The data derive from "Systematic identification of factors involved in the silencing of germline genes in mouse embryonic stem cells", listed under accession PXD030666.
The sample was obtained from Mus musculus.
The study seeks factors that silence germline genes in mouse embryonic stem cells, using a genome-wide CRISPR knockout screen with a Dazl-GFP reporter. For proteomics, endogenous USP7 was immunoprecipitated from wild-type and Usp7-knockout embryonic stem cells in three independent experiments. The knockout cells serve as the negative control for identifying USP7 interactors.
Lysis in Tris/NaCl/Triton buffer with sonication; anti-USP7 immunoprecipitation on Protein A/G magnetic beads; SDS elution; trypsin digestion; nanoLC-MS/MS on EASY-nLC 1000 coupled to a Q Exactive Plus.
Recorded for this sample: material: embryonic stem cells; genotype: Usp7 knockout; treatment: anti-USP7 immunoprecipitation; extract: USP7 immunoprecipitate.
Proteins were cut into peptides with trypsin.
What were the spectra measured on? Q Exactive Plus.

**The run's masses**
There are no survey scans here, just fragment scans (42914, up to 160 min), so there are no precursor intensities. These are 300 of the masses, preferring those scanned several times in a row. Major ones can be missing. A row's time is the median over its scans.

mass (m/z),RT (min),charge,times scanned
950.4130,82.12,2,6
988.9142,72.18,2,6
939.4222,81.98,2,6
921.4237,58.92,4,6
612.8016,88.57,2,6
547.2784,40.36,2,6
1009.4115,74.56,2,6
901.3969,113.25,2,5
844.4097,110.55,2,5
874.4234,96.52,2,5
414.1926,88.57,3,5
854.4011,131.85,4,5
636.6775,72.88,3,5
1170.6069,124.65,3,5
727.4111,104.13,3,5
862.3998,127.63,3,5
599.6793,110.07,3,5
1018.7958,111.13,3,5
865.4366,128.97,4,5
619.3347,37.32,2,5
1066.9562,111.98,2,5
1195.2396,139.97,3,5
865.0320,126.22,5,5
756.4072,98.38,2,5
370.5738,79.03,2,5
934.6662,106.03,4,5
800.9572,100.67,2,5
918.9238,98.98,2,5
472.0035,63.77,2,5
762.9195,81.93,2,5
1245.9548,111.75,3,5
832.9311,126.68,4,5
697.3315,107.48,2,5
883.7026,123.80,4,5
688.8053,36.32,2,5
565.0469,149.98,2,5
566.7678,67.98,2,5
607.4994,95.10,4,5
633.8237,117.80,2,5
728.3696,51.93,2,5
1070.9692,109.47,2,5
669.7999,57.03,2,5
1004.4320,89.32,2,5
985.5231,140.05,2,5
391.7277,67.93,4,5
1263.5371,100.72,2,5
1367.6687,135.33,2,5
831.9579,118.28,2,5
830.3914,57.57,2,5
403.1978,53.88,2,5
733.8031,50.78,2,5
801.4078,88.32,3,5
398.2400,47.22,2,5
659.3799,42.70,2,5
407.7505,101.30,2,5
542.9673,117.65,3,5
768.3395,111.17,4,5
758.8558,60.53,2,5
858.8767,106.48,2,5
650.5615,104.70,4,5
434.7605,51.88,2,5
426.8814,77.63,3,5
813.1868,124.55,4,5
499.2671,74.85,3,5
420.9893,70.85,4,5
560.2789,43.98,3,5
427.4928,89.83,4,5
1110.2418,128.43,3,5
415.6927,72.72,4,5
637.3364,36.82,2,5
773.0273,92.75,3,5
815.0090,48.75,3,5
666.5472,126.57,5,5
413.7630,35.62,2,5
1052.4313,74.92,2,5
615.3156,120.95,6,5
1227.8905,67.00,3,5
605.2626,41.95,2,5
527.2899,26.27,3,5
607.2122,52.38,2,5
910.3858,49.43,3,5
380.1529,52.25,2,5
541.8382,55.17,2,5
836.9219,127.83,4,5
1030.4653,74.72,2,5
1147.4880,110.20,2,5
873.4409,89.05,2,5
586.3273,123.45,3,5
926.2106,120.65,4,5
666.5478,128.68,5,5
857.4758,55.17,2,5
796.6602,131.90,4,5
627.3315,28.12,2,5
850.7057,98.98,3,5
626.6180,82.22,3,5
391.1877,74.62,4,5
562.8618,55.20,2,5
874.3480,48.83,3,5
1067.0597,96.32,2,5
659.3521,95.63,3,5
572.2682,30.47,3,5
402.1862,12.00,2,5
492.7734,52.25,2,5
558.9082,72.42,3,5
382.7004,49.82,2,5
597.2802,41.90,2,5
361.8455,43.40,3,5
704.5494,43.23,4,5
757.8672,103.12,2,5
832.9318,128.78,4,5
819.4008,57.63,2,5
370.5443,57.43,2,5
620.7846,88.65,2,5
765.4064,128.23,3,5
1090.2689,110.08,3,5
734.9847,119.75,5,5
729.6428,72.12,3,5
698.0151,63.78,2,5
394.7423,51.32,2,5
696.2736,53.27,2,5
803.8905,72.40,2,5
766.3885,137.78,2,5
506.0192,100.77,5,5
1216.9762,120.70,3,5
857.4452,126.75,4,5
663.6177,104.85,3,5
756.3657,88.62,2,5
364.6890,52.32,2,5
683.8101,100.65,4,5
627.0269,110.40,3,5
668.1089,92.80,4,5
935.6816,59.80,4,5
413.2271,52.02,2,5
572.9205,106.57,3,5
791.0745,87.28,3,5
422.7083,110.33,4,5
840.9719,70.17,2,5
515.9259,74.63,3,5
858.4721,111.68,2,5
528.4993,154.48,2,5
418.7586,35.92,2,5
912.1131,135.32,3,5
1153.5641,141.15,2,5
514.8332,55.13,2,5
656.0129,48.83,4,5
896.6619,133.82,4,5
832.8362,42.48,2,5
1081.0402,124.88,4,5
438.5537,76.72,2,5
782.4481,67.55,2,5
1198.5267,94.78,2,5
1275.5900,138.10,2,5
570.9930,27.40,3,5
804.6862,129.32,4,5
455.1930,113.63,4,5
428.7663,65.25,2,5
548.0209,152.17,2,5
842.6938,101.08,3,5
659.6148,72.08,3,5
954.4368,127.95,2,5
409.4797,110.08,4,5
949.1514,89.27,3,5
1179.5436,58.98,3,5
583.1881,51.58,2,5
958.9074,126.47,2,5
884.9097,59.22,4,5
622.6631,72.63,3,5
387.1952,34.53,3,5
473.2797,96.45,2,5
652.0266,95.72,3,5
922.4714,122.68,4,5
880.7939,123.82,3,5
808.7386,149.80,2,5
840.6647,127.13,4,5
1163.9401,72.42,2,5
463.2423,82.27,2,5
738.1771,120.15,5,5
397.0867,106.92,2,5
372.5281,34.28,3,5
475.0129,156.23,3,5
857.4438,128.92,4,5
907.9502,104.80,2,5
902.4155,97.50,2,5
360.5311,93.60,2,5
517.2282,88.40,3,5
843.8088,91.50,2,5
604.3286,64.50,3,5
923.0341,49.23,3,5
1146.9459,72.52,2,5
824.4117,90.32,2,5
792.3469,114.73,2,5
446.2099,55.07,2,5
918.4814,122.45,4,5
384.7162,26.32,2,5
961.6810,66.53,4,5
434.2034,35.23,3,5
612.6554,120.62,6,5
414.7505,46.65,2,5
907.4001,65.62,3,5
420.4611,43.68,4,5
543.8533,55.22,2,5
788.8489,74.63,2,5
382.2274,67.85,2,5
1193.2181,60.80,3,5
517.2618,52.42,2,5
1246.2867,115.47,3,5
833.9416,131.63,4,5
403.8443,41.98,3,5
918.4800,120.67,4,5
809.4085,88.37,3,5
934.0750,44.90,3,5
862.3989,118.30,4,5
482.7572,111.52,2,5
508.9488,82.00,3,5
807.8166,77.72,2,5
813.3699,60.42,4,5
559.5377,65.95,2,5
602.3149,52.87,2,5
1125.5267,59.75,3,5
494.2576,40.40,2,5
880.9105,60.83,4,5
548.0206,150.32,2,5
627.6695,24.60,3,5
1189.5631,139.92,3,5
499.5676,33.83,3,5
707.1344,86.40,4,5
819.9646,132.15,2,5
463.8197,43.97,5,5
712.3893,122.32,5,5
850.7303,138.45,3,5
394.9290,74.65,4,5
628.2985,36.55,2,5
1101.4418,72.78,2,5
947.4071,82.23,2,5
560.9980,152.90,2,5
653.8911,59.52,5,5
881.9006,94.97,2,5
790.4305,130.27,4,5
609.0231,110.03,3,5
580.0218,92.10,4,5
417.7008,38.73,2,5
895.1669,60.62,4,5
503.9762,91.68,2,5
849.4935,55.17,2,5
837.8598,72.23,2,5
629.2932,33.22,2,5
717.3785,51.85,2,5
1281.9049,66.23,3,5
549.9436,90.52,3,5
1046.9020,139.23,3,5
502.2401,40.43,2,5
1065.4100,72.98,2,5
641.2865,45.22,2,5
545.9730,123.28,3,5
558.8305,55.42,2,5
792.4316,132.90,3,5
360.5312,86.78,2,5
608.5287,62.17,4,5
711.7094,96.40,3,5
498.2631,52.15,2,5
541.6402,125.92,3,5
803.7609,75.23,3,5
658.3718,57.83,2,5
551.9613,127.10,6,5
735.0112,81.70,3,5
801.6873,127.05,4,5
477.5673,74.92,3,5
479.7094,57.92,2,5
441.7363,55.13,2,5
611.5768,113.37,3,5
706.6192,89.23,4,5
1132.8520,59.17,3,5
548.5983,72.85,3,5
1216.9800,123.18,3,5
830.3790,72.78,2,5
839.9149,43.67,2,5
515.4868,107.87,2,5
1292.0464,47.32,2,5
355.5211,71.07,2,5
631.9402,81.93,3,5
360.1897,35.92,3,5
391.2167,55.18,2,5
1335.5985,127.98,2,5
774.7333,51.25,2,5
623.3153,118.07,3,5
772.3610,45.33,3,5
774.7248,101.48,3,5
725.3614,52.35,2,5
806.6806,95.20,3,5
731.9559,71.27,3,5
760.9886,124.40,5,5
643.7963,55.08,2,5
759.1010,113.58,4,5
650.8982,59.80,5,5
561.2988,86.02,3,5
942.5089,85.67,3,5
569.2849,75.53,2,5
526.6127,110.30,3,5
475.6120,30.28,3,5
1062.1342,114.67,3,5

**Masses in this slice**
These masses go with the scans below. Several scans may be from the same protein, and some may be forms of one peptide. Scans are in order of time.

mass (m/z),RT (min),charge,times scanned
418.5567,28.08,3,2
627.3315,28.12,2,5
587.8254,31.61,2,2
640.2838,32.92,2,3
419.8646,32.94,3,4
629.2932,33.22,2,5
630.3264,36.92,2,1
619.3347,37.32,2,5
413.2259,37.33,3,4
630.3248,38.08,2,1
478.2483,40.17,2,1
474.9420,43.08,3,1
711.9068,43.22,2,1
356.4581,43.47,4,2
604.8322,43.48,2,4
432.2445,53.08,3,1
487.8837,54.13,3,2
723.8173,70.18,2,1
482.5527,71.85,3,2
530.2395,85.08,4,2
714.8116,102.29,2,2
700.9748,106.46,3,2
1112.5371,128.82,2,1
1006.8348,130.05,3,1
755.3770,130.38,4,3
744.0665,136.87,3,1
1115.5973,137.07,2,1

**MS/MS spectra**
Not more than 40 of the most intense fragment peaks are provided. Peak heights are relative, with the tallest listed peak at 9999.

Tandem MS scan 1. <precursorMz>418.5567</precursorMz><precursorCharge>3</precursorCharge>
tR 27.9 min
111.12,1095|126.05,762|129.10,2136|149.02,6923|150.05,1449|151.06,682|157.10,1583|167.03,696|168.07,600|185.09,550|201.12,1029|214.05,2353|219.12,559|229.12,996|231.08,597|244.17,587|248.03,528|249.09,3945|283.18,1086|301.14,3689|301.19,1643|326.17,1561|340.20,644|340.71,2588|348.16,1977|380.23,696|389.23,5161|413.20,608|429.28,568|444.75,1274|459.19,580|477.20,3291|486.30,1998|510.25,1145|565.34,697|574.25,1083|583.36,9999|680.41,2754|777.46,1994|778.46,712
Putative peptide: TM[Oxidation]VEPPPGKGPK [very strong, 99%]
From: Echinoderm microtubule-associated protein-like 4 (Eml4, Q3UMY5)
Assignments:
| m/z | ion |
|---|---|
| 129.10 | y1-H2O |
| 185.09 | b2-CH4SO |
| 201.12 | internal VE-CO |
| 229.12 | internal VE |
| 231.08 | b2-H2O |
| 244.17 | y2 |
| 249.09 | b2 |
| 283.18 | y3-H2O |
| 301.19 | y3 |
| 326.17 | internal VEP |
| 340.20 | internal PGKG |
| 340.71 | y7++ |
| 348.16 | b3 |
| 380.23 | internal PPGK |
| 389.23 | y8++ |
| 413.20 | b4-CH4SO |
| 429.28 | y4 |
| 444.75 | y9-H2O++ |
| 459.19 | b4-H2O |
| 477.20 | b4 |
| 486.30 | y5 |
| 574.25 | b5 |
| 583.36 | y6 |
| 680.41 | y7 |
| 777.46 | y8 |

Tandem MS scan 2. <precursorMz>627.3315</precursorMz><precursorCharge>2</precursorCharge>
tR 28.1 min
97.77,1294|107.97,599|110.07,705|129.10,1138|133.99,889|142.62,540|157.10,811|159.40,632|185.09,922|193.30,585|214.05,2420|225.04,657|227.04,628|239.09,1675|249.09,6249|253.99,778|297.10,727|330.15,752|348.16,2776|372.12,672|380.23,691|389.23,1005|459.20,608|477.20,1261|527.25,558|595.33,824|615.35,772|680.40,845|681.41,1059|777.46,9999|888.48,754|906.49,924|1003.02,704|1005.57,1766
Same neutral mass as scan 1, at another charge and at about the same time. Recurring here: scan 1's b2, b3, b4, y7, y8 and y8++.
Putative peptide: TM[Oxidation]VEPPPGKGPK [strong, 90%]
From: Echinoderm microtubule-associated protein-like 4 (Eml4, Q3UMY5)
Assignments:
| m/z | ion |
|---|---|
| 129.10 | y1-H2O |
| 185.09 | b2-CH4SO |
| 249.09 | b2 |
| 330.15 | b3-H2O |
| 348.16 | b3 |
| 380.23 | internal PPGK |
| 389.23 | y8++ |
| 459.20 | b4-H2O |
| 477.20 | b4 |
| 595.33 | prec-CH4SO++ |
| 680.40 | y7 |
| 777.46 | y8 |
| 888.48 | y9-H2O |
| 906.49 | y9 |
| 1005.57 | y10 |

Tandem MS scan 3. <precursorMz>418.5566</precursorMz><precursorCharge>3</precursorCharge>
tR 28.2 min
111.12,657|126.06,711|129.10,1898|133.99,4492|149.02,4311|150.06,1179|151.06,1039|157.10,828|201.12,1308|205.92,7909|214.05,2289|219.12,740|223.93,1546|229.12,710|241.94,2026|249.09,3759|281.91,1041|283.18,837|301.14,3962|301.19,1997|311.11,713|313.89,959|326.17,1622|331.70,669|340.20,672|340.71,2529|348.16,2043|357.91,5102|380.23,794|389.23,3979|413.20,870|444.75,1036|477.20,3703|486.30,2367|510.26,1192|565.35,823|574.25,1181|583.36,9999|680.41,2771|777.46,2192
Same precursor as scan 1 and at about the same time. Shared peaks include that scan's b5, y3, y5, y6, y7, y7++, y8 and y8++.
Putative peptide: TM[Oxidation]VEPPPGKGPK [very strong, 99%]
From: Echinoderm microtubule-associated protein-like 4 (Eml4, Q3UMY5)
Assignments:
| m/z | ion |
|---|---|
| 129.10 | y1-H2O |
| 201.12 | internal VE-CO |
| 229.12 | internal VE |
| 249.09 | b2 |
| 283.18 | y3-H2O |
| 301.19 | y3 |
| 326.17 | internal VEP |
| 340.20 | internal PGKG |
| 340.71 | y7++ |
| 348.16 | b3 |
| 380.23 | internal PPGK |
| 389.23 | y8++ |
| 413.20 | b4-CH4SO |
| 444.75 | y9-H2O++ |
| 477.20 | b4 |
| 486.30 | y5 |
| 510.26 | b5-CH4SO |
| 574.25 | b5 |
| 583.36 | y6 |
| 680.41 | y7 |
| 777.46 | y8 |

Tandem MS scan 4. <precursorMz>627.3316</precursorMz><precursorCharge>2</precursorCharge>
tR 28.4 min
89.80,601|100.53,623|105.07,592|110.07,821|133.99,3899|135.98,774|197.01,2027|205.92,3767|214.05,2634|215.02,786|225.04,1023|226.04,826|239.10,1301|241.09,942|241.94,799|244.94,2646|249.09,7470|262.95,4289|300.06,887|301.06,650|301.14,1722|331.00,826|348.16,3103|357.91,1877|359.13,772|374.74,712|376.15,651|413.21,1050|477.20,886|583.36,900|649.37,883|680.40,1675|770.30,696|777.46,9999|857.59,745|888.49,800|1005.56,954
The same precursor as scan 2 and at about the same time. Recurring here: that scan's b2, b3, b4, y7, y8 and y10.
Putative peptide: TM[Oxidation]VEPPPGKGPK [strong, 90%]
From: Echinoderm microtubule-associated protein-like 4 (Eml4, Q3UMY5)
Assignments:
| m/z | ion |
|---|---|
| 249.09 | b2 |
| 348.16 | b3 |
| 376.15 | internal M[Oxidation]VE |
| 477.20 | b4 |
| 583.36 | y6 |
| 680.40 | y7 |
| 777.46 | y8 |
| 888.49 | y9-H2O |
| 1005.56 | y10 |

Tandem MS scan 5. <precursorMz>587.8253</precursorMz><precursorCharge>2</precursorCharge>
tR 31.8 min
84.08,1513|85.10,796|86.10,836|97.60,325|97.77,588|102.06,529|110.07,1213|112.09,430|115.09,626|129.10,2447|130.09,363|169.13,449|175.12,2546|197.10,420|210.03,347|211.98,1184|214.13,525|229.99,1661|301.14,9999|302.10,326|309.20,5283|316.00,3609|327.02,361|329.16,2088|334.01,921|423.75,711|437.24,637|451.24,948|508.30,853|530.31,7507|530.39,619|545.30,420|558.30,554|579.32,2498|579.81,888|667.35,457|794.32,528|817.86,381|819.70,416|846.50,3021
Putative peptide: DGRPLQPHVR [strong, 95%]
From: Echinoderm microtubule-associated protein-like 4 (Eml4, Q3UMY5)
Assignments:
| m/z | ion |
|---|---|
| 86.10 | imm(L/I) |
| 110.07 | imm(H) |
| 112.09 | imm(R-NH3) |
| 175.12 | y1 |
| 329.16 | b3 |
| 423.75 | y7++ |
| 451.24 | b8++ |
| 508.30 | y4 |
| 530.31 | y9++ |
| 579.32 | prec-NH3++ |
| 667.35 | b6 |
| 846.50 | y7 |

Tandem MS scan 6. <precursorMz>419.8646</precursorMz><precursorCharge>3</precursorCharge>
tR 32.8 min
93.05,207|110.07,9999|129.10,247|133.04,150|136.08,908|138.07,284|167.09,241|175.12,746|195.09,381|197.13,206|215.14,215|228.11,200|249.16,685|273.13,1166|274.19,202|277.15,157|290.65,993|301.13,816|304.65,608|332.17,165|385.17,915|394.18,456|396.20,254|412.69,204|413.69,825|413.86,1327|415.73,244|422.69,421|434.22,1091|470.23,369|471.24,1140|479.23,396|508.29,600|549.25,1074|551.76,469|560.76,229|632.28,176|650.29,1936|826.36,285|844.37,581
Putative peptide: HYLGHTDC[Carbamidomethyl]VR [very strong, 99%]
From: Echinoderm microtubule-associated protein-like 4 (Eml4, Q3UMY5)
Assignments:
| m/z | ion |
|---|---|
| 110.07 | imm(H) |
| 133.04 | imm(C(cam)) |
| 136.08 | imm(Y) |
| 167.09 | internal GH-CO |
| 175.12 | y1 |
| 195.09 | internal GH |
| 249.16 | internal YL-CO |
| 273.13 | a2 |
| 274.19 | y2 |
| 277.15 | internal YL |
| 301.13 | b2 |
| 304.65 | b5++ |
| 385.17 | y6-H2O++ |
| 394.18 | y6++ |
| 396.20 | b3-H2O |
| 412.69 | b7++ |
| 413.69 | y7-H2O++ |
| 413.86 | prec-H2O+++ |
| 422.69 | y7++ |
| 434.22 | y3 |
| 470.23 | y8-H2O++ |
| 471.24 | b4 |
| 479.23 | y8++ |
| 549.25 | y4 |
| 551.76 | y9-H2O++ |
| 560.76 | y9++ |
| 632.28 | y5-H2O |
| 650.29 | y5 |
| 826.36 | y7-H2O |
| 844.37 | y7 |

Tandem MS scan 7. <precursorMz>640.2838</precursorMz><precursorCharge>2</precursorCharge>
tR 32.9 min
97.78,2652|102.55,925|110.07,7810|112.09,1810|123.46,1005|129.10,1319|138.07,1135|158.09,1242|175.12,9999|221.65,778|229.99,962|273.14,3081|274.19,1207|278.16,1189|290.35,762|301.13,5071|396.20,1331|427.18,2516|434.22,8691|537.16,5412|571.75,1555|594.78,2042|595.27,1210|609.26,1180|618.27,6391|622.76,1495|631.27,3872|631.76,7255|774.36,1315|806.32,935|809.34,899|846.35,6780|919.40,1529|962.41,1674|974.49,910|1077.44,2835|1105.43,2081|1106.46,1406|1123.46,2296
Compared with scan 6, the neutral mass is about 21.98 Da heavier. Shared peaks include that scan's b2, y1, y2 and y3. Shifted by that mass, divided by the ion's charge: that scan's y9++ to 571.75.
Putative peptide: HYLGHTDC[Carbamidomethyl]VR plus a sodium ion in place of a proton (+21.982 Da), site not determined [strong, 90%]
From: Echinoderm microtubule-associated protein-like 4 (Eml4, Q3UMY5)
Assignments:
| m/z | ion |
|---|---|
| 110.07 | imm(H) |
| 112.09 | imm(R-NH3) |
| 158.09 | y1-NH3 |
| 175.12 | y1 |
| 273.14 | a2 |
| 274.19 | y2 |
| 301.13 | b2 |
| 396.20 | b3-H2O |
| 434.22 | y3 |
| 571.75 | y9++ |
| 631.27 | prec-H2O++ |
| 631.76 | prec-NH3++ |
| 809.34 | y6 |
| 846.35 | b7 |
| 962.41 | y8-NH3 |

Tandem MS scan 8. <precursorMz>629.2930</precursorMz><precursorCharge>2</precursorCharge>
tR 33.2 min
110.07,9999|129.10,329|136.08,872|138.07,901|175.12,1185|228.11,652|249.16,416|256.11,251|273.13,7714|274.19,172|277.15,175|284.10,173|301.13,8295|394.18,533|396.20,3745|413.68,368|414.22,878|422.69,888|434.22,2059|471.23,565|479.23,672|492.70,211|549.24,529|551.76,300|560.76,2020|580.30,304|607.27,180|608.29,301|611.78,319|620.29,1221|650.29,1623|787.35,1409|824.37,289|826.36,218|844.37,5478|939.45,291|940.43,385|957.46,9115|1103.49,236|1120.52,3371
The same neutral mass as scan 6, in a different charge state and at about the same time. Shared peaks include scan 6's y3, y4, y5, y6++, y7, y7++, y8++ and y9++.
Putative peptide: HYLGHTDC[Carbamidomethyl]VR [very strong, 99%]
From: Echinoderm microtubule-associated protein-like 4 (Eml4, Q3UMY5)
Assignments:
| m/z | ion |
|---|---|
| 110.07 | imm(H) |
| 136.08 | imm(Y) |
| 175.12 | y1 |
| 249.16 | internal YL-CO |
| 273.13 | a2 |
| 274.19 | y2 |
| 277.15 | internal YL |
| 301.13 | b2 |
| 394.18 | y6++ |
| 396.20 | b3-H2O |
| 413.68 | y7-H2O++ |
| 414.22 | b3 |
| 422.69 | y7++ |
| 434.22 | y3 |
| 471.23 | b4 |
| 479.23 | y8++ |
| 492.70 | b8++ |
| 549.24 | y4 |
| 551.76 | y9-H2O++ |
| 560.76 | y9++ |
| 580.30 | a5 |
| 608.29 | b5 |
| 620.29 | prec-H2O++ |
| 650.29 | y5 |
| 787.35 | y6 |
| 824.37 | b7 |
| 826.36 | y7-H2O |
| 844.37 | y7 |
| 939.45 | y8-H2O |
| 940.43 | y8-NH3 |
| 957.46 | y8 |
| 1103.49 | y9-NH3 |
| 1120.52 | y9 |

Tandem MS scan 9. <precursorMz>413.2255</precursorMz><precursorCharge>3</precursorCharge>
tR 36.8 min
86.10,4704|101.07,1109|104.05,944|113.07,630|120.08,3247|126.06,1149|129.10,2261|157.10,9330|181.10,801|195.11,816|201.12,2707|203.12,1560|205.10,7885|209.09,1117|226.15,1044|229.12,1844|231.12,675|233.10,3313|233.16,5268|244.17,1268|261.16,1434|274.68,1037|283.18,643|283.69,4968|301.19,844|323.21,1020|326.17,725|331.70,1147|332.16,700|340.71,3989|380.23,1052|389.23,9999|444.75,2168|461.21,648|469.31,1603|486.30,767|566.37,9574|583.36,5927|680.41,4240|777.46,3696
Relative to scan 3, this peptide measures about 15.99 Da lighter. Shared peaks include scan 3's y3, y5, y6, y7, y7++, y8 and y8++. Shifted by that mass: scan 3's b2 to 233.10, b3 to 332.16, b4 to 461.21.
Putative peptide: TMVEPPPGKGPK [very strong, 99%]
From: Echinoderm microtubule-associated protein-like 4 (Eml4, Q3UMY5)
Assignments:
| m/z | ion |
|---|---|
| 104.05 | imm(M) |
| 129.10 | y1-H2O |
| 195.11 | internal PP |
| 201.12 | internal VE-CO |
| 203.12 | internal MV-CO |
| 205.10 | a2 |
| 226.15 | y2-H2O |
| 229.12 | internal VE |
| 231.12 | internal MV |
| 233.10 | b2 |
| 244.17 | y2 |
| 283.18 | y3-H2O |
| 301.19 | y3 |
| 326.17 | internal VEP |
| 332.16 | b3 |
| 340.71 | y7++ |
| 380.23 | internal PPGK |
| 389.23 | y8++ |
| 444.75 | y9-H2O++ |
| 461.21 | b4 |
| 486.30 | y5 |
| 583.36 | y6 |
| 680.41 | y7 |
| 777.46 | y8 |

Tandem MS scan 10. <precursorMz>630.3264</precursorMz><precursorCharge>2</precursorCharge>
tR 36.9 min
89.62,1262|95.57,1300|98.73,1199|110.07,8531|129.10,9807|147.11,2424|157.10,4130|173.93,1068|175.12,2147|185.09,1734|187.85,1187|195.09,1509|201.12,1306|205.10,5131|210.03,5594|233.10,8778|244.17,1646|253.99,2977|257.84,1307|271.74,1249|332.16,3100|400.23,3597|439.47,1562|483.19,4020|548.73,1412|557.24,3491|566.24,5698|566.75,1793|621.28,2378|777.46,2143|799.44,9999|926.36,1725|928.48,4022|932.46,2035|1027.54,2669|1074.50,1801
Putative peptide: TMVEPPPGKGPK + a sodium ion in place of a proton (+21.982 Da) (site open) [weak, 40%]
From: Echinoderm microtubule-associated protein-like 4 (Eml4, Q3UMY5), if the peptide is right
Assignments:
| m/z | ion |
|---|---|
| 129.10 | y1-H2O |
| 147.11 | y1 |
| 205.10 | a2 |
| 233.10 | b2 |
| 244.17 | y2 |
| 332.16 | b3 |
| 483.19 | b4 |
| 777.46 | y8 |
| 928.48 | y9 |
| 1027.54 | y10 |

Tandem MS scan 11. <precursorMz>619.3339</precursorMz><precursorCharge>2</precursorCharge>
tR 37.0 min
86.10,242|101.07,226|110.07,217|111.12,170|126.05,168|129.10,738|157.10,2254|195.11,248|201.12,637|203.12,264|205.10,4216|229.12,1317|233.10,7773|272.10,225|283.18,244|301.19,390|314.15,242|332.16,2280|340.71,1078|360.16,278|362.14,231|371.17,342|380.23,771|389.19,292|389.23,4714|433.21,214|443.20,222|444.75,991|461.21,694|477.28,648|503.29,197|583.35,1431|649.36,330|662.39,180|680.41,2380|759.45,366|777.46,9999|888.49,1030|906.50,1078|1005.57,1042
Same neutral mass as scan 9, at another charge and at about the same time. Shared peaks include that scan's b3, b4, y3, y6, y7, y7++, y8 and y8++.
Putative peptide: TMVEPPPGKGPK [very strong, 99%]
From: Echinoderm microtubule-associated protein-like 4 (Eml4, Q3UMY5)
Assignments:
| m/z | ion |
|---|---|
| 129.10 | y1-H2O |
| 195.11 | internal PP |
| 201.12 | internal VE-CO |
| 205.10 | a2 |
| 229.12 | internal VE |
| 233.10 | b2 |
| 283.18 | y3-H2O |
| 301.19 | y3 |
| 314.15 | b3-H2O |
| 332.16 | b3 |
| 340.71 | y7++ |
| 360.16 | internal MVE |
| 380.23 | internal PPGK |
| 389.23 | y8++ |
| 443.20 | b4-H2O |
| 444.75 | y9-H2O++ |
| 461.21 | b4 |
| 477.28 | internal PPPGK |
| 503.29 | y10++ |
| 583.35 | y6 |
| 680.41 | y7 |
| 777.46 | y8 |
| 888.49 | y9-H2O |
| 906.50 | y9 |
| 1005.57 | y10 |

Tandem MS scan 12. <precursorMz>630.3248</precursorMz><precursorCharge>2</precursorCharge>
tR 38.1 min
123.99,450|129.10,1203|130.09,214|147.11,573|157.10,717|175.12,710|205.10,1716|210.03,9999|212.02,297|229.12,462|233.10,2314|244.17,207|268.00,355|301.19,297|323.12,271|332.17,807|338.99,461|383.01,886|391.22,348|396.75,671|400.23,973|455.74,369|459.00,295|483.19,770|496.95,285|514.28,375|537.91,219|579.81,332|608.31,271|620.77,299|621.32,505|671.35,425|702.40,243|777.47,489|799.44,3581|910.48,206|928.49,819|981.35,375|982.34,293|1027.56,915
Compared with scan 9, the neutral mass is about 21.98 Da heavier. Shared peaks include that scan's b2, b3, y2, y3 and y8. Moved by the same mass: scan 9's b4 to 483.19.
Putative peptide: TMVEPPPGKGPK with a sodium ion in place of a proton (+21.982 Da) (unlocalised) [strong, 90%]
From: Echinoderm microtubule-associated protein-like 4 (Eml4, Q3UMY5)
Assignments:
| m/z | ion |
|---|---|
| 129.10 | y1-H2O |
| 130.09 | y1-NH3 |
| 147.11 | y1 |
| 205.10 | a2 |
| 233.10 | b2 |
| 244.17 | y2 |
| 301.19 | y3 |
| 332.17 | b3 |
| 455.74 | y9-H2O++ |
| 483.19 | b4 |
| 514.28 | y10++ |
| 579.81 | y11++ |
| 621.32 | prec-H2O++ |
| 777.47 | y8 |
| 910.48 | y9-H2O |
| 928.49 | y9 |
| 1027.56 | y10 |

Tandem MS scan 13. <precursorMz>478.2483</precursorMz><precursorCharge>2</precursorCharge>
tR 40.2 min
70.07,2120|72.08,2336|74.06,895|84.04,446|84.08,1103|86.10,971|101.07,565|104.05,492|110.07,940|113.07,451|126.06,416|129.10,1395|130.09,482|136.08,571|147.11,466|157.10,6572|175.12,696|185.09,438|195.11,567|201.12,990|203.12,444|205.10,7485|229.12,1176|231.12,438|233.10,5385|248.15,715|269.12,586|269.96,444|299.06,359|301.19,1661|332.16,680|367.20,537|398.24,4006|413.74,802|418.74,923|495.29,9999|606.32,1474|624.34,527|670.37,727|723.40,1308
Relative to scan 11, the neutral mass is about 282.17 Da lighter. The peaks in common include that scan's b2 and b3. Moved by the same mass, divided by the ion's charge: scan 11's y6 to 301.19 (y3 here), y7 to 398.24 (y4 here), y8 to 495.29 (y5 here), y8++ to 248.15 (y5++ here), y9 to 624.34 (y6 here).
Putative peptide: TMVEPPPGK [very strong, 99%]
From: Echinoderm microtubule-associated protein-like 4 (Eml4, Q3UMY5)
Assignments:
| m/z | ion |
|---|---|
| 70.07 | imm(P) |
| 72.08 | imm(V) |
| 74.06 | a1 |
| 84.04 | imm(E-H2O) |
| 84.08 | imm(K-NH3) |
| 104.05 | imm(M) |
| 129.10 | y1-H2O |
| 130.09 | y1-NH3 |
| 147.11 | y1 |
| 195.11 | internal PP |
| 201.12 | internal VE-CO |
| 203.12 | internal MV-CO |
| 205.10 | a2 |
| 229.12 | internal VE |
| 231.12 | internal MV |
| 233.10 | b2 |
| 248.15 | y5++ |
| 301.19 | y3 |
| 332.16 | b3 |
| 398.24 | y4 |
| 495.29 | y5 |
| 606.32 | y6-H2O |
| 624.34 | y6 |
| 723.40 | y7 |

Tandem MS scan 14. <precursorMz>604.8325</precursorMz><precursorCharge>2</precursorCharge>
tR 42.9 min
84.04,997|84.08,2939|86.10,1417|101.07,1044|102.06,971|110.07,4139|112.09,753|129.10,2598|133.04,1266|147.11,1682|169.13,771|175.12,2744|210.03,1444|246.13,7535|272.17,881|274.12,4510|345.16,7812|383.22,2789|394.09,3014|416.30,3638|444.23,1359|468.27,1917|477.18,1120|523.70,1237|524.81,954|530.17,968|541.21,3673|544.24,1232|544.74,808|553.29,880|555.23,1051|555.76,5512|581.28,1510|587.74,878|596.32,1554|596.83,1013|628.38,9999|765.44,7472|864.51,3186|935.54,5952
Putative peptide: C[Carbamidomethyl]LAVHPDKIR [very strong, 99%]
From: Echinoderm microtubule-associated protein-like 4 (Eml4, Q3UMY5)
Assignments:
| m/z | ion |
|---|---|
| 84.08 | imm(K-NH3) |
| 86.10 | imm(L/I) |
| 110.07 | imm(H) |
| 112.09 | imm(R-NH3) |
| 133.04 | a1 |
| 175.12 | y1 |
| 246.13 | a2 |
| 274.12 | b2 |
| 345.16 | b3 |
| 383.22 | y6++ |
| 416.30 | y3 |
| 444.23 | b4 |
| 468.27 | y8++ |
| 524.81 | y9++ |
| 553.29 | a5 |
| 581.28 | b5 |
| 596.32 | prec-NH3++ |
| 628.38 | y5 |
| 765.44 | y6 |
| 864.51 | y7 |
| 935.54 | y8 |

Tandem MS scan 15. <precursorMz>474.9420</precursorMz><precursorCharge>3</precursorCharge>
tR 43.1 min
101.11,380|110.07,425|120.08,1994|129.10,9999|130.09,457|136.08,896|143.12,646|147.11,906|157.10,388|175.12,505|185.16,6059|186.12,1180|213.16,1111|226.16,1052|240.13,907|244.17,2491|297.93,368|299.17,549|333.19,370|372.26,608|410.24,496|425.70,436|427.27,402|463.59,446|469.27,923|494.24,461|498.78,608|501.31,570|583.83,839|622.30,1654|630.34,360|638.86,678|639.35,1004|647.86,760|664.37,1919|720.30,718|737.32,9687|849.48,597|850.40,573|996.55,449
Putative peptide: KQGIFGKYEKPK [very strong, 99%]
From: Echinoderm microtubule-associated protein-like 4 (Eml4, Q3UMY5)
Assignments:
| m/z | ion |
|---|---|
| 101.11 | a1 |
| 120.08 | b2-H2O++ |
| 129.10 | y1-H2O |
| 130.09 | y1-NH3 |
| 136.08 | imm(Y) |
| 147.11 | y1 |
| 226.16 | y2-H2O |
| 240.13 | b2-NH3 |
| 244.17 | y2 |
| 299.17 | internal QGI |
| 333.19 | internal FGK |
| 372.26 | y3 |
| 410.24 | b4-NH3 |
| 427.27 | b4 |
| 469.27 | prec-NH3+++ |
| 498.78 | y8++ |
| 501.31 | y4 |
| 583.83 | y10++ |
| 630.34 | b11-NH3++ |
| 638.86 | b11++ |
| 639.35 | y11-NH3++ |
| 647.86 | y11++ |
| 664.37 | y5 |
| 849.48 | y7 |
| 996.55 | y8 |

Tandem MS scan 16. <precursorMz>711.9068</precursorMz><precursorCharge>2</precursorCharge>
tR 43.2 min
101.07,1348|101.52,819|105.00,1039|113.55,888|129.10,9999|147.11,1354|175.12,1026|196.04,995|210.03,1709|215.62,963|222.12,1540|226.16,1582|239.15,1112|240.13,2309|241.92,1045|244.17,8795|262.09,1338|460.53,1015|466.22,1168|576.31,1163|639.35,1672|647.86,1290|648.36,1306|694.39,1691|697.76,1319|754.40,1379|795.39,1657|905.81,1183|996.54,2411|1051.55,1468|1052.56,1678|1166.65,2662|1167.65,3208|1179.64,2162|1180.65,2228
Same neutral mass as scan 15, at another charge and at about the same time. The peaks in common include scan 15's y1, y2, y8 and y11++.
Putative peptide: KQGIFGKYEKPK [very strong, 99%]
From: Echinoderm microtubule-associated protein-like 4 (Eml4, Q3UMY5)
Assignments:
| m/z | ion |
|---|---|
| 101.07 | imm(Q) |
| 129.10 | y1-H2O |
| 147.11 | y1 |
| 226.16 | y2-H2O |
| 239.15 | b2-H2O |
| 240.13 | b2-NH3 |
| 244.17 | y2 |
| 639.35 | y11-NH3++ |
| 647.86 | y11++ |
| 648.36 | y11++ isotope |
| 996.54 | y8 |
| 1051.55 | b9 |
| 1052.56 | b9 isotope |
| 1166.65 | y10 |
| 1167.65 | y10 isotope |
| 1179.64 | b10 |
| 1180.65 | b10 isotope |

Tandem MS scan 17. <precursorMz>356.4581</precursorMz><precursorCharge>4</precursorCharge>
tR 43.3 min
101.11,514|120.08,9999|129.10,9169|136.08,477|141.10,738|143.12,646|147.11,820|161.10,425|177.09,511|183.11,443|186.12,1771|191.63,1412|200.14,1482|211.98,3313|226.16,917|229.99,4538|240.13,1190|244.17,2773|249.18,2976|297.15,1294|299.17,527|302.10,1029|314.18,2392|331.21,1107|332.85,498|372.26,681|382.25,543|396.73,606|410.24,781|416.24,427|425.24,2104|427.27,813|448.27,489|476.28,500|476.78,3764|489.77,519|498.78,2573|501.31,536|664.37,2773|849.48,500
The same neutral mass as scan 15, in a different charge state and at about the same time. Shared peaks include that scan's b4, y1, y2, y3, y4, y5, y7 and y8++.
Putative peptide: KQGIFGKYEKPK [very strong, 99%]
From: Echinoderm microtubule-associated protein-like 4 (Eml4, Q3UMY5)
Assignments:
| m/z | ion |
|---|---|
| 101.11 | a1 |
| 120.08 | b2-H2O++ |
| 129.10 | y1-H2O |
| 136.08 | imm(Y) |
| 147.11 | y1 |
| 186.12 | internal GK |
| 226.16 | y2-H2O |
| 240.13 | b2-NH3 |
| 244.17 | y2 |
| 297.15 | b3-NH3 |
| 299.17 | internal QGI |
| 314.18 | b3 |
| 332.85 | y8+++ |
| 372.26 | y3 |
| 396.73 | y6++ |
| 410.24 | b4-NH3 |
| 416.24 | y7-H2O++ |
| 425.24 | y7++ |
| 427.27 | b4 |
| 489.77 | y8-H2O++ |
| 498.78 | y8++ |
| 501.31 | y4 |
| 664.37 | y5 |
| 849.48 | y7 |

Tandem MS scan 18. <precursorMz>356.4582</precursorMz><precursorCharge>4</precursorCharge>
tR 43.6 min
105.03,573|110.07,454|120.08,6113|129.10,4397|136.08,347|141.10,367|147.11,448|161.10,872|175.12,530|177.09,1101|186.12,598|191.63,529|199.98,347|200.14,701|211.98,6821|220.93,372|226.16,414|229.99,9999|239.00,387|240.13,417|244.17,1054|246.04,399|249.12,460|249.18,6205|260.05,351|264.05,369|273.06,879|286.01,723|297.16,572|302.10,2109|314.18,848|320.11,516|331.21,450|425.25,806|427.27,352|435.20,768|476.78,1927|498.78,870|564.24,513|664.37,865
The same precursor as scan 17 and at about the same time. The peaks in common include scan 17's b3, b4, y1, y2, y5, y7++ and y8++.
Putative peptide: KQGIFGKYEKPK [very strong, 99%]
From: Echinoderm microtubule-associated protein-like 4 (Eml4, Q3UMY5)
Assignments:
| m/z | ion |
|---|---|
| 120.08 | b2-H2O++ |
| 129.10 | y1-H2O |
| 136.08 | imm(Y) |
| 147.11 | y1 |
| 226.16 | y2-H2O |
| 240.13 | b2-NH3 |
| 244.17 | y2 |
| 297.16 | b3-NH3 |
| 314.18 | b3 |
| 425.25 | y7++ |
| 427.27 | b4 |
| 498.78 | y8++ |
| 664.37 | y5 |

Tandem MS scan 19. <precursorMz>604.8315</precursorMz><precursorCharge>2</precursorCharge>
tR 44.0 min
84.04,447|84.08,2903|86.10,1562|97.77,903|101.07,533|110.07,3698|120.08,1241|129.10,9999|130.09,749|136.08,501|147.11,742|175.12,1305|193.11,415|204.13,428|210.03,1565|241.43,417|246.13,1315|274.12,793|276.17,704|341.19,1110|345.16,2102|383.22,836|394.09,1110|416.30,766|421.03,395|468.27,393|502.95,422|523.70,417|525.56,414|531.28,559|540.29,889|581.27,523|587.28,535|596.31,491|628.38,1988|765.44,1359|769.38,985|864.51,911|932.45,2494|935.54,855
Same precursor as scan 14. The peaks in common include that scan's y1, y3, y5, y6, y6++, y7, y8 and y8++.
Putative peptide: C[Carbamidomethyl]LAVHPDKIR [very strong, 99%]
From: Echinoderm microtubule-associated protein-like 4 (Eml4, Q3UMY5)
Assignments:
| m/z | ion |
|---|---|
| 84.08 | imm(K-NH3) |
| 86.10 | imm(L/I) |
| 110.07 | imm(H) |
| 175.12 | y1 |
| 246.13 | a2 |
| 274.12 | b2 |
| 345.16 | b3 |
| 383.22 | y6++ |
| 416.30 | y3 |
| 468.27 | y8++ |
| 628.38 | y5 |
| 765.44 | y6 |
| 864.51 | y7 |
| 935.54 | y8 |

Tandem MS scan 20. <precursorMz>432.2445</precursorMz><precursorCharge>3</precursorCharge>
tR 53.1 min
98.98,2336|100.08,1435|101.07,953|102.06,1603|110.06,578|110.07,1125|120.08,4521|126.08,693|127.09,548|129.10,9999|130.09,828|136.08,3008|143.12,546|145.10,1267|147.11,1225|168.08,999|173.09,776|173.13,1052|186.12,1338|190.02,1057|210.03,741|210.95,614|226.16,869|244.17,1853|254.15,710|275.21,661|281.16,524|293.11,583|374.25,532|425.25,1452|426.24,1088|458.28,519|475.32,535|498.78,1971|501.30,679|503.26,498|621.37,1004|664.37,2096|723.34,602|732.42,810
Against scan 17, this peptide measures about 128.09 Da lighter. Shared peaks include scan 17's y1, y2, y4, y5, y7++ and y8++.
Putative peptide: QGIFGKYEKPK [very strong, 99%]
From: Echinoderm microtubule-associated protein-like 4 (Eml4, Q3UMY5)
Assignments:
| m/z | ion |
|---|---|
| 101.07 | a1 |
| 102.06 | imm(E) |
| 120.08 | imm(F) |
| 129.10 | y1-H2O |
| 130.09 | y1-NH3 |
| 136.08 | imm(Y) |
| 147.11 | y1 |
| 168.08 | b2-H2O |
| 186.12 | internal GK |
| 226.16 | y2-H2O |
| 244.17 | y2 |
| 281.16 | b3-H2O |
| 293.11 | internal YE |
| 425.25 | y7++ |
| 426.24 | prec-H2O+++ |
| 498.78 | y8++ |
| 501.30 | y4 |
| 503.26 | b5 |
| 664.37 | y5 |

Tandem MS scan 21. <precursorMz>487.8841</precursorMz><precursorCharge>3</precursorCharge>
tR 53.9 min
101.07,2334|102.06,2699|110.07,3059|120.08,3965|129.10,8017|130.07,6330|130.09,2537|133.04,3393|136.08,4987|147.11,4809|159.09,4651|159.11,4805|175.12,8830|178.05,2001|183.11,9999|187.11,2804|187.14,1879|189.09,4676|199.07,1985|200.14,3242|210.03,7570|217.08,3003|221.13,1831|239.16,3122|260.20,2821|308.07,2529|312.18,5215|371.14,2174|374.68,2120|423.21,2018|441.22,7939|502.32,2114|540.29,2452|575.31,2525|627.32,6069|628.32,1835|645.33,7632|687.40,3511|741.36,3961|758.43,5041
Putative peptide: QVC[Carbamidomethyl]M[Oxidation]WNSVEHR [very strong, 98%]
From: Echinoderm microtubule-associated protein-like 4 (Eml4, Q3UMY5)
Assignments:
| m/z | ion |
|---|---|
| 101.07 | a1 |
| 102.06 | imm(E) |
| 110.07 | imm(H) |
| 133.04 | imm(C(cam)) |
| 159.09 | imm(W) |
| 175.12 | y1 |
| 200.14 | a2 |
| 312.18 | y2 |
| 371.14 | b3-NH3 |
| 423.21 | y3-H2O |
| 441.22 | y3 |
| 540.29 | y4 |
| 627.32 | y5 |
| 741.36 | y6 |

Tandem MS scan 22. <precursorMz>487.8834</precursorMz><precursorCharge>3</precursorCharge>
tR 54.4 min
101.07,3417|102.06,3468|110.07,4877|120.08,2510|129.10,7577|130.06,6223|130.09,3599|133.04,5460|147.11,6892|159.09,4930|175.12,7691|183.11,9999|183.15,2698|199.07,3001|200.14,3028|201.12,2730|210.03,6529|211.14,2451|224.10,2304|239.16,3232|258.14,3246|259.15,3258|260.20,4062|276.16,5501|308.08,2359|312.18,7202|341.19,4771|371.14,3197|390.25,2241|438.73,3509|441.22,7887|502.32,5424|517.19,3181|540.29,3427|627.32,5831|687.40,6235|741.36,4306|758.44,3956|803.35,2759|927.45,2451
Same precursor as scan 21 and at about the same time. The peaks in common include that scan's y1, y2, y3, y4, y5 and y6.
Putative peptide: QVC[Carbamidomethyl]M[Oxidation]WNSVEHR [very strong, 99%]
From: Echinoderm microtubule-associated protein-like 4 (Eml4, Q3UMY5)
Assignments:
| m/z | ion |
|---|---|
| 101.07 | a1 |
| 102.06 | imm(E) |
| 110.07 | imm(H) |
| 133.04 | imm(C(cam)) |
| 159.09 | imm(W) |
| 175.12 | y1 |
| 200.14 | a2 |
| 312.18 | y2 |
| 371.14 | b3-NH3 |
| 441.22 | y3 |
| 517.19 | b4-H2O |
| 540.29 | y4 |
| 627.32 | y5 |
| 741.36 | y6 |
| 927.45 | y7 |

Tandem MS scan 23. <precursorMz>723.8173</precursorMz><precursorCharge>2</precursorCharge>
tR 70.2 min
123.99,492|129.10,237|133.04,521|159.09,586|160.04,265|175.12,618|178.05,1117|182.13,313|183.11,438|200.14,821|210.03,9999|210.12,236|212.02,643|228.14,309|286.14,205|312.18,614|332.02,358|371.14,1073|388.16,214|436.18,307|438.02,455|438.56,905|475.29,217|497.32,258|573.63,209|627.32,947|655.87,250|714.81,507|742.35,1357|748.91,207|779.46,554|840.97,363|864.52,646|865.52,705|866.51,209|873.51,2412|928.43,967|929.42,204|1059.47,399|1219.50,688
Compared with scan 22, the neutral mass is about 15.01 Da lighter. Recurring here: scan 22's y1, y2 and y5.
Putative peptide: QVC[Carbamidomethyl]MWN[Deamidated]SVEHR [very strong, 99%]
From: Echinoderm microtubule-associated protein-like 4 (Eml4, Q3UMY5)
Assignments:
| m/z | ion |
|---|---|
| 133.04 | imm(C(cam)) |
| 159.09 | imm(W) |
| 175.12 | y1 |
| 200.14 | a2 |
| 210.12 | b2-H2O |
| 228.14 | b2 |
| 312.18 | y2 |
| 371.14 | b3-NH3 |
| 388.16 | b3 |
| 627.32 | y5 |
| 714.81 | prec-H2O++ |
| 742.35 | y6 |
| 928.43 | y7 |
| 1059.47 | y8 |
| 1219.50 | y9 |

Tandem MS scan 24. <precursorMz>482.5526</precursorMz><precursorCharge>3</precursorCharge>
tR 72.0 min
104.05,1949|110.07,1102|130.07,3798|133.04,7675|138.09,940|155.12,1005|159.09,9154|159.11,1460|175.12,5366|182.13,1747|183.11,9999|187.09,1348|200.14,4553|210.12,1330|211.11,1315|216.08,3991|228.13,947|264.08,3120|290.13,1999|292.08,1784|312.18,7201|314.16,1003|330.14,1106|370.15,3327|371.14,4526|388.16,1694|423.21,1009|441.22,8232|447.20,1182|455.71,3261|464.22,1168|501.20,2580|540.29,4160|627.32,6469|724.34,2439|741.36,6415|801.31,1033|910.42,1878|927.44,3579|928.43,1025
Relative to scan 23, the neutral mass is about 0.98 Da lighter. The peaks in common include that scan's b2, b3, y1, y2 and y5. Moved by the same mass: that scan's y6 to 741.36, y7 to 927.44.
Putative peptide: QVC[Carbamidomethyl]MWNSVEHR [very strong, 99%]
From: Echinoderm microtubule-associated protein-like 4 (Eml4, Q3UMY5)
Assignments:
| m/z | ion |
|---|---|
| 104.05 | imm(M) |
| 110.07 | imm(H) |
| 133.04 | imm(C(cam)) |
| 159.09 | imm(W) |
| 175.12 | y1 |
| 200.14 | a2 |
| 210.12 | b2-H2O |
| 211.11 | b2-NH3 |
| 228.13 | b2 |
| 264.08 | internal C[Carbamidomethyl]M-CO |
| 292.08 | internal C[Carbamidomethyl]M |
| 312.18 | y2 |
| 314.16 | y5++ |
| 370.15 | b3-H2O |
| 371.14 | b3-NH3 |
| 388.16 | b3 |
| 423.21 | y3-H2O |
| 441.22 | y3 |
| 455.71 | y7-NH3++ |
| 464.22 | y7++ |
| 501.20 | b4-H2O |
| 540.29 | y4 |
| 627.32 | y5 |
| 724.34 | y6-NH3 |
| 741.36 | y6 |
| 801.31 | b6-H2O |
| 910.42 | y7-NH3 |
| 927.44 | y7 |

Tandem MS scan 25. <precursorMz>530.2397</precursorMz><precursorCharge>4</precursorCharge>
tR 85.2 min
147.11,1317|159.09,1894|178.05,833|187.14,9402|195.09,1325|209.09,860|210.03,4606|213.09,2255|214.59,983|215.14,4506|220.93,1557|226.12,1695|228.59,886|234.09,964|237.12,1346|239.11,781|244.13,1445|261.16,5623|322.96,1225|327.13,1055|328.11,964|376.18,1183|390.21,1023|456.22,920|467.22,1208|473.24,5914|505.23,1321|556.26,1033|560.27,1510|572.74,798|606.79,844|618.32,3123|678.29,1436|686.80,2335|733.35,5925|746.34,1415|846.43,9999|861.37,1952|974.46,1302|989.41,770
Putative peptide: C[Carbamidomethyl]TGHSSYITHLDWSPDNK [very strong, 99%]
From: Echinoderm microtubule-associated protein-like 4 (Eml4, Q3UMY5)
Assignments:
| m/z | ion |
|---|---|
| 147.11 | y1 |
| 159.09 | imm(W) |
| 228.59 | b4++ |
| 234.09 | a2 |
| 237.12 | y4++ |
| 244.13 | y2-NH3 |
| 261.16 | y2 |
| 327.13 | internal PDN |
| 376.18 | y3 |
| 467.22 | internal THLD |
| 473.24 | y4 |
| 556.26 | y9++ |
| 560.27 | y5 |
| 572.74 | b10++ |
| 606.79 | y10++ |
| 686.80 | b12++ |
| 746.34 | y6 |
| 861.37 | y7 |
| 974.46 | y8 |
| 989.41 | b9-H2O |

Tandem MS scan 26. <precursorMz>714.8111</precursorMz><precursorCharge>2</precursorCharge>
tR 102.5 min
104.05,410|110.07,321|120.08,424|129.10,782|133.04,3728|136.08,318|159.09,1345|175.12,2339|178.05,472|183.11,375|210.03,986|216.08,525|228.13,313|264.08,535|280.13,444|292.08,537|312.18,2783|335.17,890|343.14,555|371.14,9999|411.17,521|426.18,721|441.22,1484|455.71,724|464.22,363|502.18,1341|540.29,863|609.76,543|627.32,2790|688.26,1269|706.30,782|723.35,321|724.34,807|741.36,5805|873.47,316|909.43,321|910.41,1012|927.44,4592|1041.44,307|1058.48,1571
Compared with scan 24, this peptide measures about 17.03 Da lighter. Shared peaks include scan 24's y1, y2, y3, y4, y5, y6, y7 and y7++. Moved by the same mass: scan 24's b3 to 371.14.
Putative peptide: [Gln->pyro-Glu]-QVC[Carbamidomethyl]MWNSVEHR [very strong, 99%]
From: Echinoderm microtubule-associated protein-like 4 (Eml4, Q3UMY5)
Assignments:
| m/z | ion |
|---|---|
| 104.05 | imm(M) |
| 110.07 | imm(H) |
| 133.04 | imm(C(cam)) |
| 159.09 | imm(W) |
| 175.12 | y1 |
| 183.11 | a2 |
| 264.08 | internal C[Carbamidomethyl]M-CO |
| 292.08 | internal C[Carbamidomethyl]M |
| 312.18 | y2 |
| 343.14 | a3 |
| 371.14 | b3 |
| 441.22 | y3 |
| 455.71 | y7-NH3++ |
| 464.22 | y7++ |
| 502.18 | b4 |
| 540.29 | y4 |
| 609.76 | y9++ |
| 627.32 | y5 |
| 688.26 | b5 |
| 706.30 | prec-NH3++ |
| 723.35 | y6-H2O |
| 724.34 | y6-NH3 |
| 741.36 | y6 |
| 909.43 | y7-H2O |
| 910.41 | y7-NH3 |
| 927.44 | y7 |
| 1058.48 | y8 |

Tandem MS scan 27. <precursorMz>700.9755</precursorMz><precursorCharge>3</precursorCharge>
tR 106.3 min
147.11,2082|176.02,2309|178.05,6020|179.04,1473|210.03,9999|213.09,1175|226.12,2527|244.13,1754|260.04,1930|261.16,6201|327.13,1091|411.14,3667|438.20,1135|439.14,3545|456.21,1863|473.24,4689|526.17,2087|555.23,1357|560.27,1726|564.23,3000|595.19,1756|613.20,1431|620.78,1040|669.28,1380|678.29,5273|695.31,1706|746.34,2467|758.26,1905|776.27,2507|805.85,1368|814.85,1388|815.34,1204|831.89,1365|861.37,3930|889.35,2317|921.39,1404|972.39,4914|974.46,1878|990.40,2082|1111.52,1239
Relative to scan 25, the neutral mass is about 17.03 Da lighter. Recurring here: scan 25's y1, y2, y4, y5, y6, y7 and y8. Shifted by that mass, divided by the ion's charge: that scan's b10++ to 564.23, b12++ to 678.29.
Putative peptide: C[Pyro-carbamidomethyl]TGHSSYITHLDWSPDNK [moderate, 70%]
From: Echinoderm microtubule-associated protein-like 4 (Eml4, Q3UMY5), if the peptide is right
Assignments:
| m/z | ion |
|---|---|
| 147.11 | y1 |
| 213.09 | internal PD |
| 244.13 | y2-NH3 |
| 261.16 | y2 |
| 327.13 | internal PDN |
| 411.14 | a4 |
| 439.14 | b4 |
| 456.21 | y4-NH3 |
| 473.24 | y4 |
| 526.17 | b5 |
| 555.23 | b10-H2O++ |
| 560.27 | y5 |
| 564.23 | b10++ |
| 595.19 | b6-H2O |
| 613.20 | b6 |
| 620.78 | b11++ |
| 669.28 | b12-H2O++ |
| 678.29 | b12++ |
| 746.34 | y6 |
| 758.26 | b7-H2O |
| 776.27 | b7 |
| 814.85 | b14++ |
| 831.89 | y14++ |
| 861.37 | y7 |
| 889.35 | b8 |
| 972.39 | b9-H2O |
| 974.46 | y8 |
| 990.40 | b9 |
| 1111.52 | y9 |

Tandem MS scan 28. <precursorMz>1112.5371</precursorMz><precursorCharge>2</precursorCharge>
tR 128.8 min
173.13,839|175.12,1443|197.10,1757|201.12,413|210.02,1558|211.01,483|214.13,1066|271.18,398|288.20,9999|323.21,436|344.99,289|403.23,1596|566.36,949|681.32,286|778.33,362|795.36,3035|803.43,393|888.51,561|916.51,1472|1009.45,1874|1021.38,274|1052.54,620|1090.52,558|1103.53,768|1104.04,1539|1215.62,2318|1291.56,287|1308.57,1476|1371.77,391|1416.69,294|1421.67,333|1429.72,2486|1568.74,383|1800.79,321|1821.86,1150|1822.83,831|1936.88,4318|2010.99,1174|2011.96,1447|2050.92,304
Putative peptide: GRPITMFIPSDVDNYDDIR [very strong, 99%]
From: Echinoderm microtubule-associated protein-like 4 (Eml4, Q3UMY5)
Assignments:
| m/z | ion |
|---|---|
| 175.12 | y1 |
| 197.10 | b2-NH3 |
| 214.13 | b2 |
| 271.18 | y2-NH3 |
| 288.20 | y2 |
| 403.23 | y3 |
| 681.32 | y5 |
| 778.33 | y6-NH3 |
| 795.36 | y6 |
| 803.43 | b7 |
| 888.51 | a8 |
| 916.51 | b8 |
| 1009.45 | y8 |
| 1103.53 | prec-H2O++ |
| 1104.04 | prec-NH3++ |
| 1215.62 | b11 |
| 1291.56 | y11-NH3 |
| 1308.57 | y11 |
| 1421.67 | y12 |
| 1429.72 | b13 |
| 1568.74 | y13 |
| 1800.79 | y15 |
| 1821.86 | b16 |
| 1936.88 | b17 |

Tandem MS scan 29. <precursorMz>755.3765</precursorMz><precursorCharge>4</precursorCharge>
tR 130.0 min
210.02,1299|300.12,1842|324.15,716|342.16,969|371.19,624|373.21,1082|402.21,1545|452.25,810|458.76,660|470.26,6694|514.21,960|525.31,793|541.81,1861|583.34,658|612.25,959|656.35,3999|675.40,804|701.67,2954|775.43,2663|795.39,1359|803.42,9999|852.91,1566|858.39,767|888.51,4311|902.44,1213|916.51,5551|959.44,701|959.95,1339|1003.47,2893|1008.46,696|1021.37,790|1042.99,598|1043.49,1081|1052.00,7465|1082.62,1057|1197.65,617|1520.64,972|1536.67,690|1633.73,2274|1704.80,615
Compared with scan 28, the neutral mass is about 794.42 Da heavier. The peaks in common include scan 28's b7 and b8. Moved by the same mass: that scan's y2 to 1082.62 (y9 here), y3 to 1197.65 (y10 here).
Putative peptide: GRPITMFIPSDVDNYDDIRTELPPEK [very strong, 99%]
From: Echinoderm microtubule-associated protein-like 4 (Eml4, Q3UMY5)
Assignments:
| m/z | ion |
|---|---|
| 300.12 | internal PSD |
| 324.15 | internal PPE |
| 373.21 | y3 |
| 402.21 | b7++ |
| 452.25 | y4-H2O |
| 458.76 | b8++ |
| 470.26 | y4 |
| 514.21 | internal PSDVD |
| 525.31 | b5 |
| 541.81 | y9++ |
| 583.34 | y5 |
| 656.35 | b6 |
| 701.67 | y18+++ |
| 775.43 | a7 |
| 795.39 | y13++ |
| 803.42 | b7 |
| 852.91 | y14++ |
| 888.51 | a8 |
| 902.44 | y15++ |
| 916.51 | b8 |
| 959.95 | y16++ |
| 1003.47 | y17++ |
| 1042.99 | y18-H2O++ |
| 1043.49 | y18-NH3++ |
| 1052.00 | y18++ |
| 1082.62 | y9 |
| 1197.65 | y10 |
| 1704.80 | y14 |

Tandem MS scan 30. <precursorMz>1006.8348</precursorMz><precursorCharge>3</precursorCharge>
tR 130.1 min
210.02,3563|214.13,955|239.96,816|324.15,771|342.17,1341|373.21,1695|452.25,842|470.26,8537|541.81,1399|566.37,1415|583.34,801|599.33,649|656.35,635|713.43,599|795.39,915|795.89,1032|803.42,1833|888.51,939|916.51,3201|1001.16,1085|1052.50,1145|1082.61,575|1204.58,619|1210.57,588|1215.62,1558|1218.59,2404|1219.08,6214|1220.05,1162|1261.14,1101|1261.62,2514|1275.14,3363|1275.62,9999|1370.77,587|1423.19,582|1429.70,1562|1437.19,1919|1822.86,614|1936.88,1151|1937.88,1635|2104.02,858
Same neutral mass as scan 29, in a different charge state and at about the same time. The peaks in common include that scan's b7, b8, y3, y4, y5, y9, y9++ and y13++.
Putative peptide: GRPITMFIPSDVDNYDDIRTELPPEK [strong, 90%]
From: Echinoderm microtubule-associated protein-like 4 (Eml4, Q3UMY5)
Assignments:
| m/z | ion |
|---|---|
| 214.13 | b2 |
| 324.15 | internal PPE |
| 373.21 | y3 |
| 452.25 | y4-H2O |
| 470.26 | y4 |
| 541.81 | y9++ |
| 583.34 | y5 |
| 599.33 | y10++ |
| 656.35 | b6 |
| 795.39 | y13++ |
| 795.89 | y13++ isotope |
| 803.42 | b7 |
| 888.51 | a8 |
| 916.51 | b8 |
| 1001.16 | prec-NH3+++ |
| 1082.61 | y9 |
| 1215.62 | b11 |
| 1429.70 | b13 |
| 1936.88 | b17 |
| 1937.88 | b17 isotope |

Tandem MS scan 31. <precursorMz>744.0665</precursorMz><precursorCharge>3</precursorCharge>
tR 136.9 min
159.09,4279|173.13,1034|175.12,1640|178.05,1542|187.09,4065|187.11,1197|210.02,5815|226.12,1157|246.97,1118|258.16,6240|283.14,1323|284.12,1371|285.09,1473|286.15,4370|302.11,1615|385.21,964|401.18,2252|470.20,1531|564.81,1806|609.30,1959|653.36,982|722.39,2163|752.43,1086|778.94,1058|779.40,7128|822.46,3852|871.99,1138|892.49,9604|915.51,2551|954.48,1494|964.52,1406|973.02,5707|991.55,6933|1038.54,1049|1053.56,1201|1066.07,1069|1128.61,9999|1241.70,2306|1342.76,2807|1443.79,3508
Putative peptide: VWDSVSLTTLHVIGLGTFER [very strong, 99%]
From: Echinoderm microtubule-associated protein-like 4 (Eml4, Q3UMY5)
Assignments:
| m/z | ion |
|---|---|
| 159.09 | imm(W) |
| 175.12 | y1 |
| 187.11 | internal SV |
| 226.12 | y3++ |
| 258.16 | a2 |
| 286.15 | b2 |
| 401.18 | b3 |
| 470.20 | b4-H2O |
| 564.81 | y10++ |
| 609.30 | y5 |
| 778.94 | y14++ |
| 779.40 | y7 |
| 822.46 | y15++ |
| 871.99 | y16++ |
| 892.49 | y8 |
| 915.51 | y17++ |
| 964.52 | y18-NH3++ |
| 973.02 | y18++ |
| 991.55 | y9 |
| 1066.07 | y19++ |
| 1128.61 | y10 |
| 1241.70 | y11 |
| 1342.76 | y12 |
| 1443.79 | y13 |

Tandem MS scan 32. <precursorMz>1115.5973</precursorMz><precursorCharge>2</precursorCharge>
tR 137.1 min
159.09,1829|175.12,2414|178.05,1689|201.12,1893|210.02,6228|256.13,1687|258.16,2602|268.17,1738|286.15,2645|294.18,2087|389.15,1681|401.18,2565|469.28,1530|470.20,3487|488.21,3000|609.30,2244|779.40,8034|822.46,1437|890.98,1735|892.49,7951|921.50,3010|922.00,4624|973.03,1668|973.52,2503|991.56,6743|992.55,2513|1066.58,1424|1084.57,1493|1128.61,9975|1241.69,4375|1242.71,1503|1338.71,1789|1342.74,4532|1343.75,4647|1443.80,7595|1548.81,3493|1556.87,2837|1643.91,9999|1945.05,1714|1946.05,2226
The same neutral mass as scan 31, in a different charge state and at about the same time. Shared peaks include that scan's y8, y9, y10, y11, y12, y13, y15++ and y18++.
Putative peptide: VWDSVSLTTLHVIGLGTFER [very strong, 99%]
From: Echinoderm microtubule-associated protein-like 4 (Eml4, Q3UMY5)
Assignments:
| m/z | ion |
|---|---|
| 159.09 | imm(W) |
| 175.12 | y1 |
| 201.12 | internal SL |
| 258.16 | a2 |
| 286.15 | b2 |
| 389.15 | internal WDS |
| 401.18 | b3 |
| 470.20 | b4-H2O |
| 488.21 | b4 |
| 609.30 | y5 |
| 779.40 | y7 |
| 822.46 | y15++ |
| 892.49 | y8 |
| 973.03 | y18++ |
| 973.52 | y18++ isotope |
| 991.56 | y9 |
| 1084.57 | b10-H2O |
| 1128.61 | y10 |
| 1241.69 | y11 |
| 1338.71 | b12 |
| 1342.74 | y12 |
| 1343.75 | y12 isotope |
| 1443.80 | y13 |
| 1556.87 | y14 |
| 1643.91 | y15 |
| 1945.05 | y18 |
| 1946.05 | y18 isotope |

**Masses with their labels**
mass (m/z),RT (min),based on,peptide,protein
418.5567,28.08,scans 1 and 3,TM[Oxidation]VEPPPGKGPK,Eml4
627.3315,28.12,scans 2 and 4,TM[Oxidation]VEPPPGKGPK,Eml4
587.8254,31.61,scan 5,DGRPLQPHVR,Eml4
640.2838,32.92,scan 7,HYLGHTDC[Carbamidomethyl]VR with a sodium ion in place of a proton (+21.982 Da); the site is not settled,Eml4
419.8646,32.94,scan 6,HYLGHTDC[Carbamidomethyl]VR,Eml4
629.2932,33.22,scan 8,HYLGHTDC[Carbamidomethyl]VR,Eml4
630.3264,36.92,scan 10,TMVEPPPGKGPK + a sodium ion in place of a proton (+21.982 Da) (site open) (only a guess),"Eml4, if the peptide is right"
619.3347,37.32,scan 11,TMVEPPPGKGPK,Eml4
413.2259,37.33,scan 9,TMVEPPPGKGPK,Eml4
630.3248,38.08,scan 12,"TMVEPPPGKGPK and a sodium ion in place of a proton (+21.982 Da), position not fixed by the fragments",Eml4
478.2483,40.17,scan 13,TMVEPPPGK,Eml4
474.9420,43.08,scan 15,KQGIFGKYEKPK,Eml4
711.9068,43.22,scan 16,KQGIFGKYEKPK,Eml4
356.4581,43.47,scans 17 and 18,KQGIFGKYEKPK,Eml4
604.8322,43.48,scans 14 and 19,C[Carbamidomethyl]LAVHPDKIR,Eml4
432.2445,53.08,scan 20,QGIFGKYEKPK,Eml4
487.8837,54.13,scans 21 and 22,QVC[Carbamidomethyl]M[Oxidation]WNSVEHR,Eml4
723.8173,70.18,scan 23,QVC[Carbamidomethyl]MWN[Deamidated]SVEHR,Eml4
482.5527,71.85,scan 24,QVC[Carbamidomethyl]MWNSVEHR,Eml4
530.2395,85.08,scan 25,C[Carbamidomethyl]TGHSSYITHLDWSPDNK,Eml4
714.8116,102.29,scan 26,[Gln->pyro-Glu]-QVC[Carbamidomethyl]MWNSVEHR,Eml4
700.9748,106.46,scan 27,C[Pyro-carbamidomethyl]TGHSSYITHLDWSPDNK (uncertain),"Eml4, if the peptide is right"
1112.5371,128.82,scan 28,GRPITMFIPSDVDNYDDIR,Eml4
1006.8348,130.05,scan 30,GRPITMFIPSDVDNYDDIRTELPPEK,Eml4
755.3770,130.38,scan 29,GRPITMFIPSDVDNYDDIRTELPPEK,Eml4
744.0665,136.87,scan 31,VWDSVSLTTLHVIGLGTFER,Eml4
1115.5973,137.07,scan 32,VWDSVSLTTLHVIGLGTFER,Eml4

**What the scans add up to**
- Scans 1, 2, 3, 4, 5, 6, 7, 8, 9, 11, 12, 13, 14, 15, 16, 17, 18, 19, 20, 21, 22, 23, 24, 25, 26, 28, 29, 30, 31 and 32: 12 peptides of Echinoderm microtubule-associated protein-like 4 (Eml4, Q3UMY5). These scans cover residues 244-269, 315-334, 346-375, 457-468, 496-507, 626-636 and 728-745 of its 988 residues. Scans 10 and 27 may belong here too.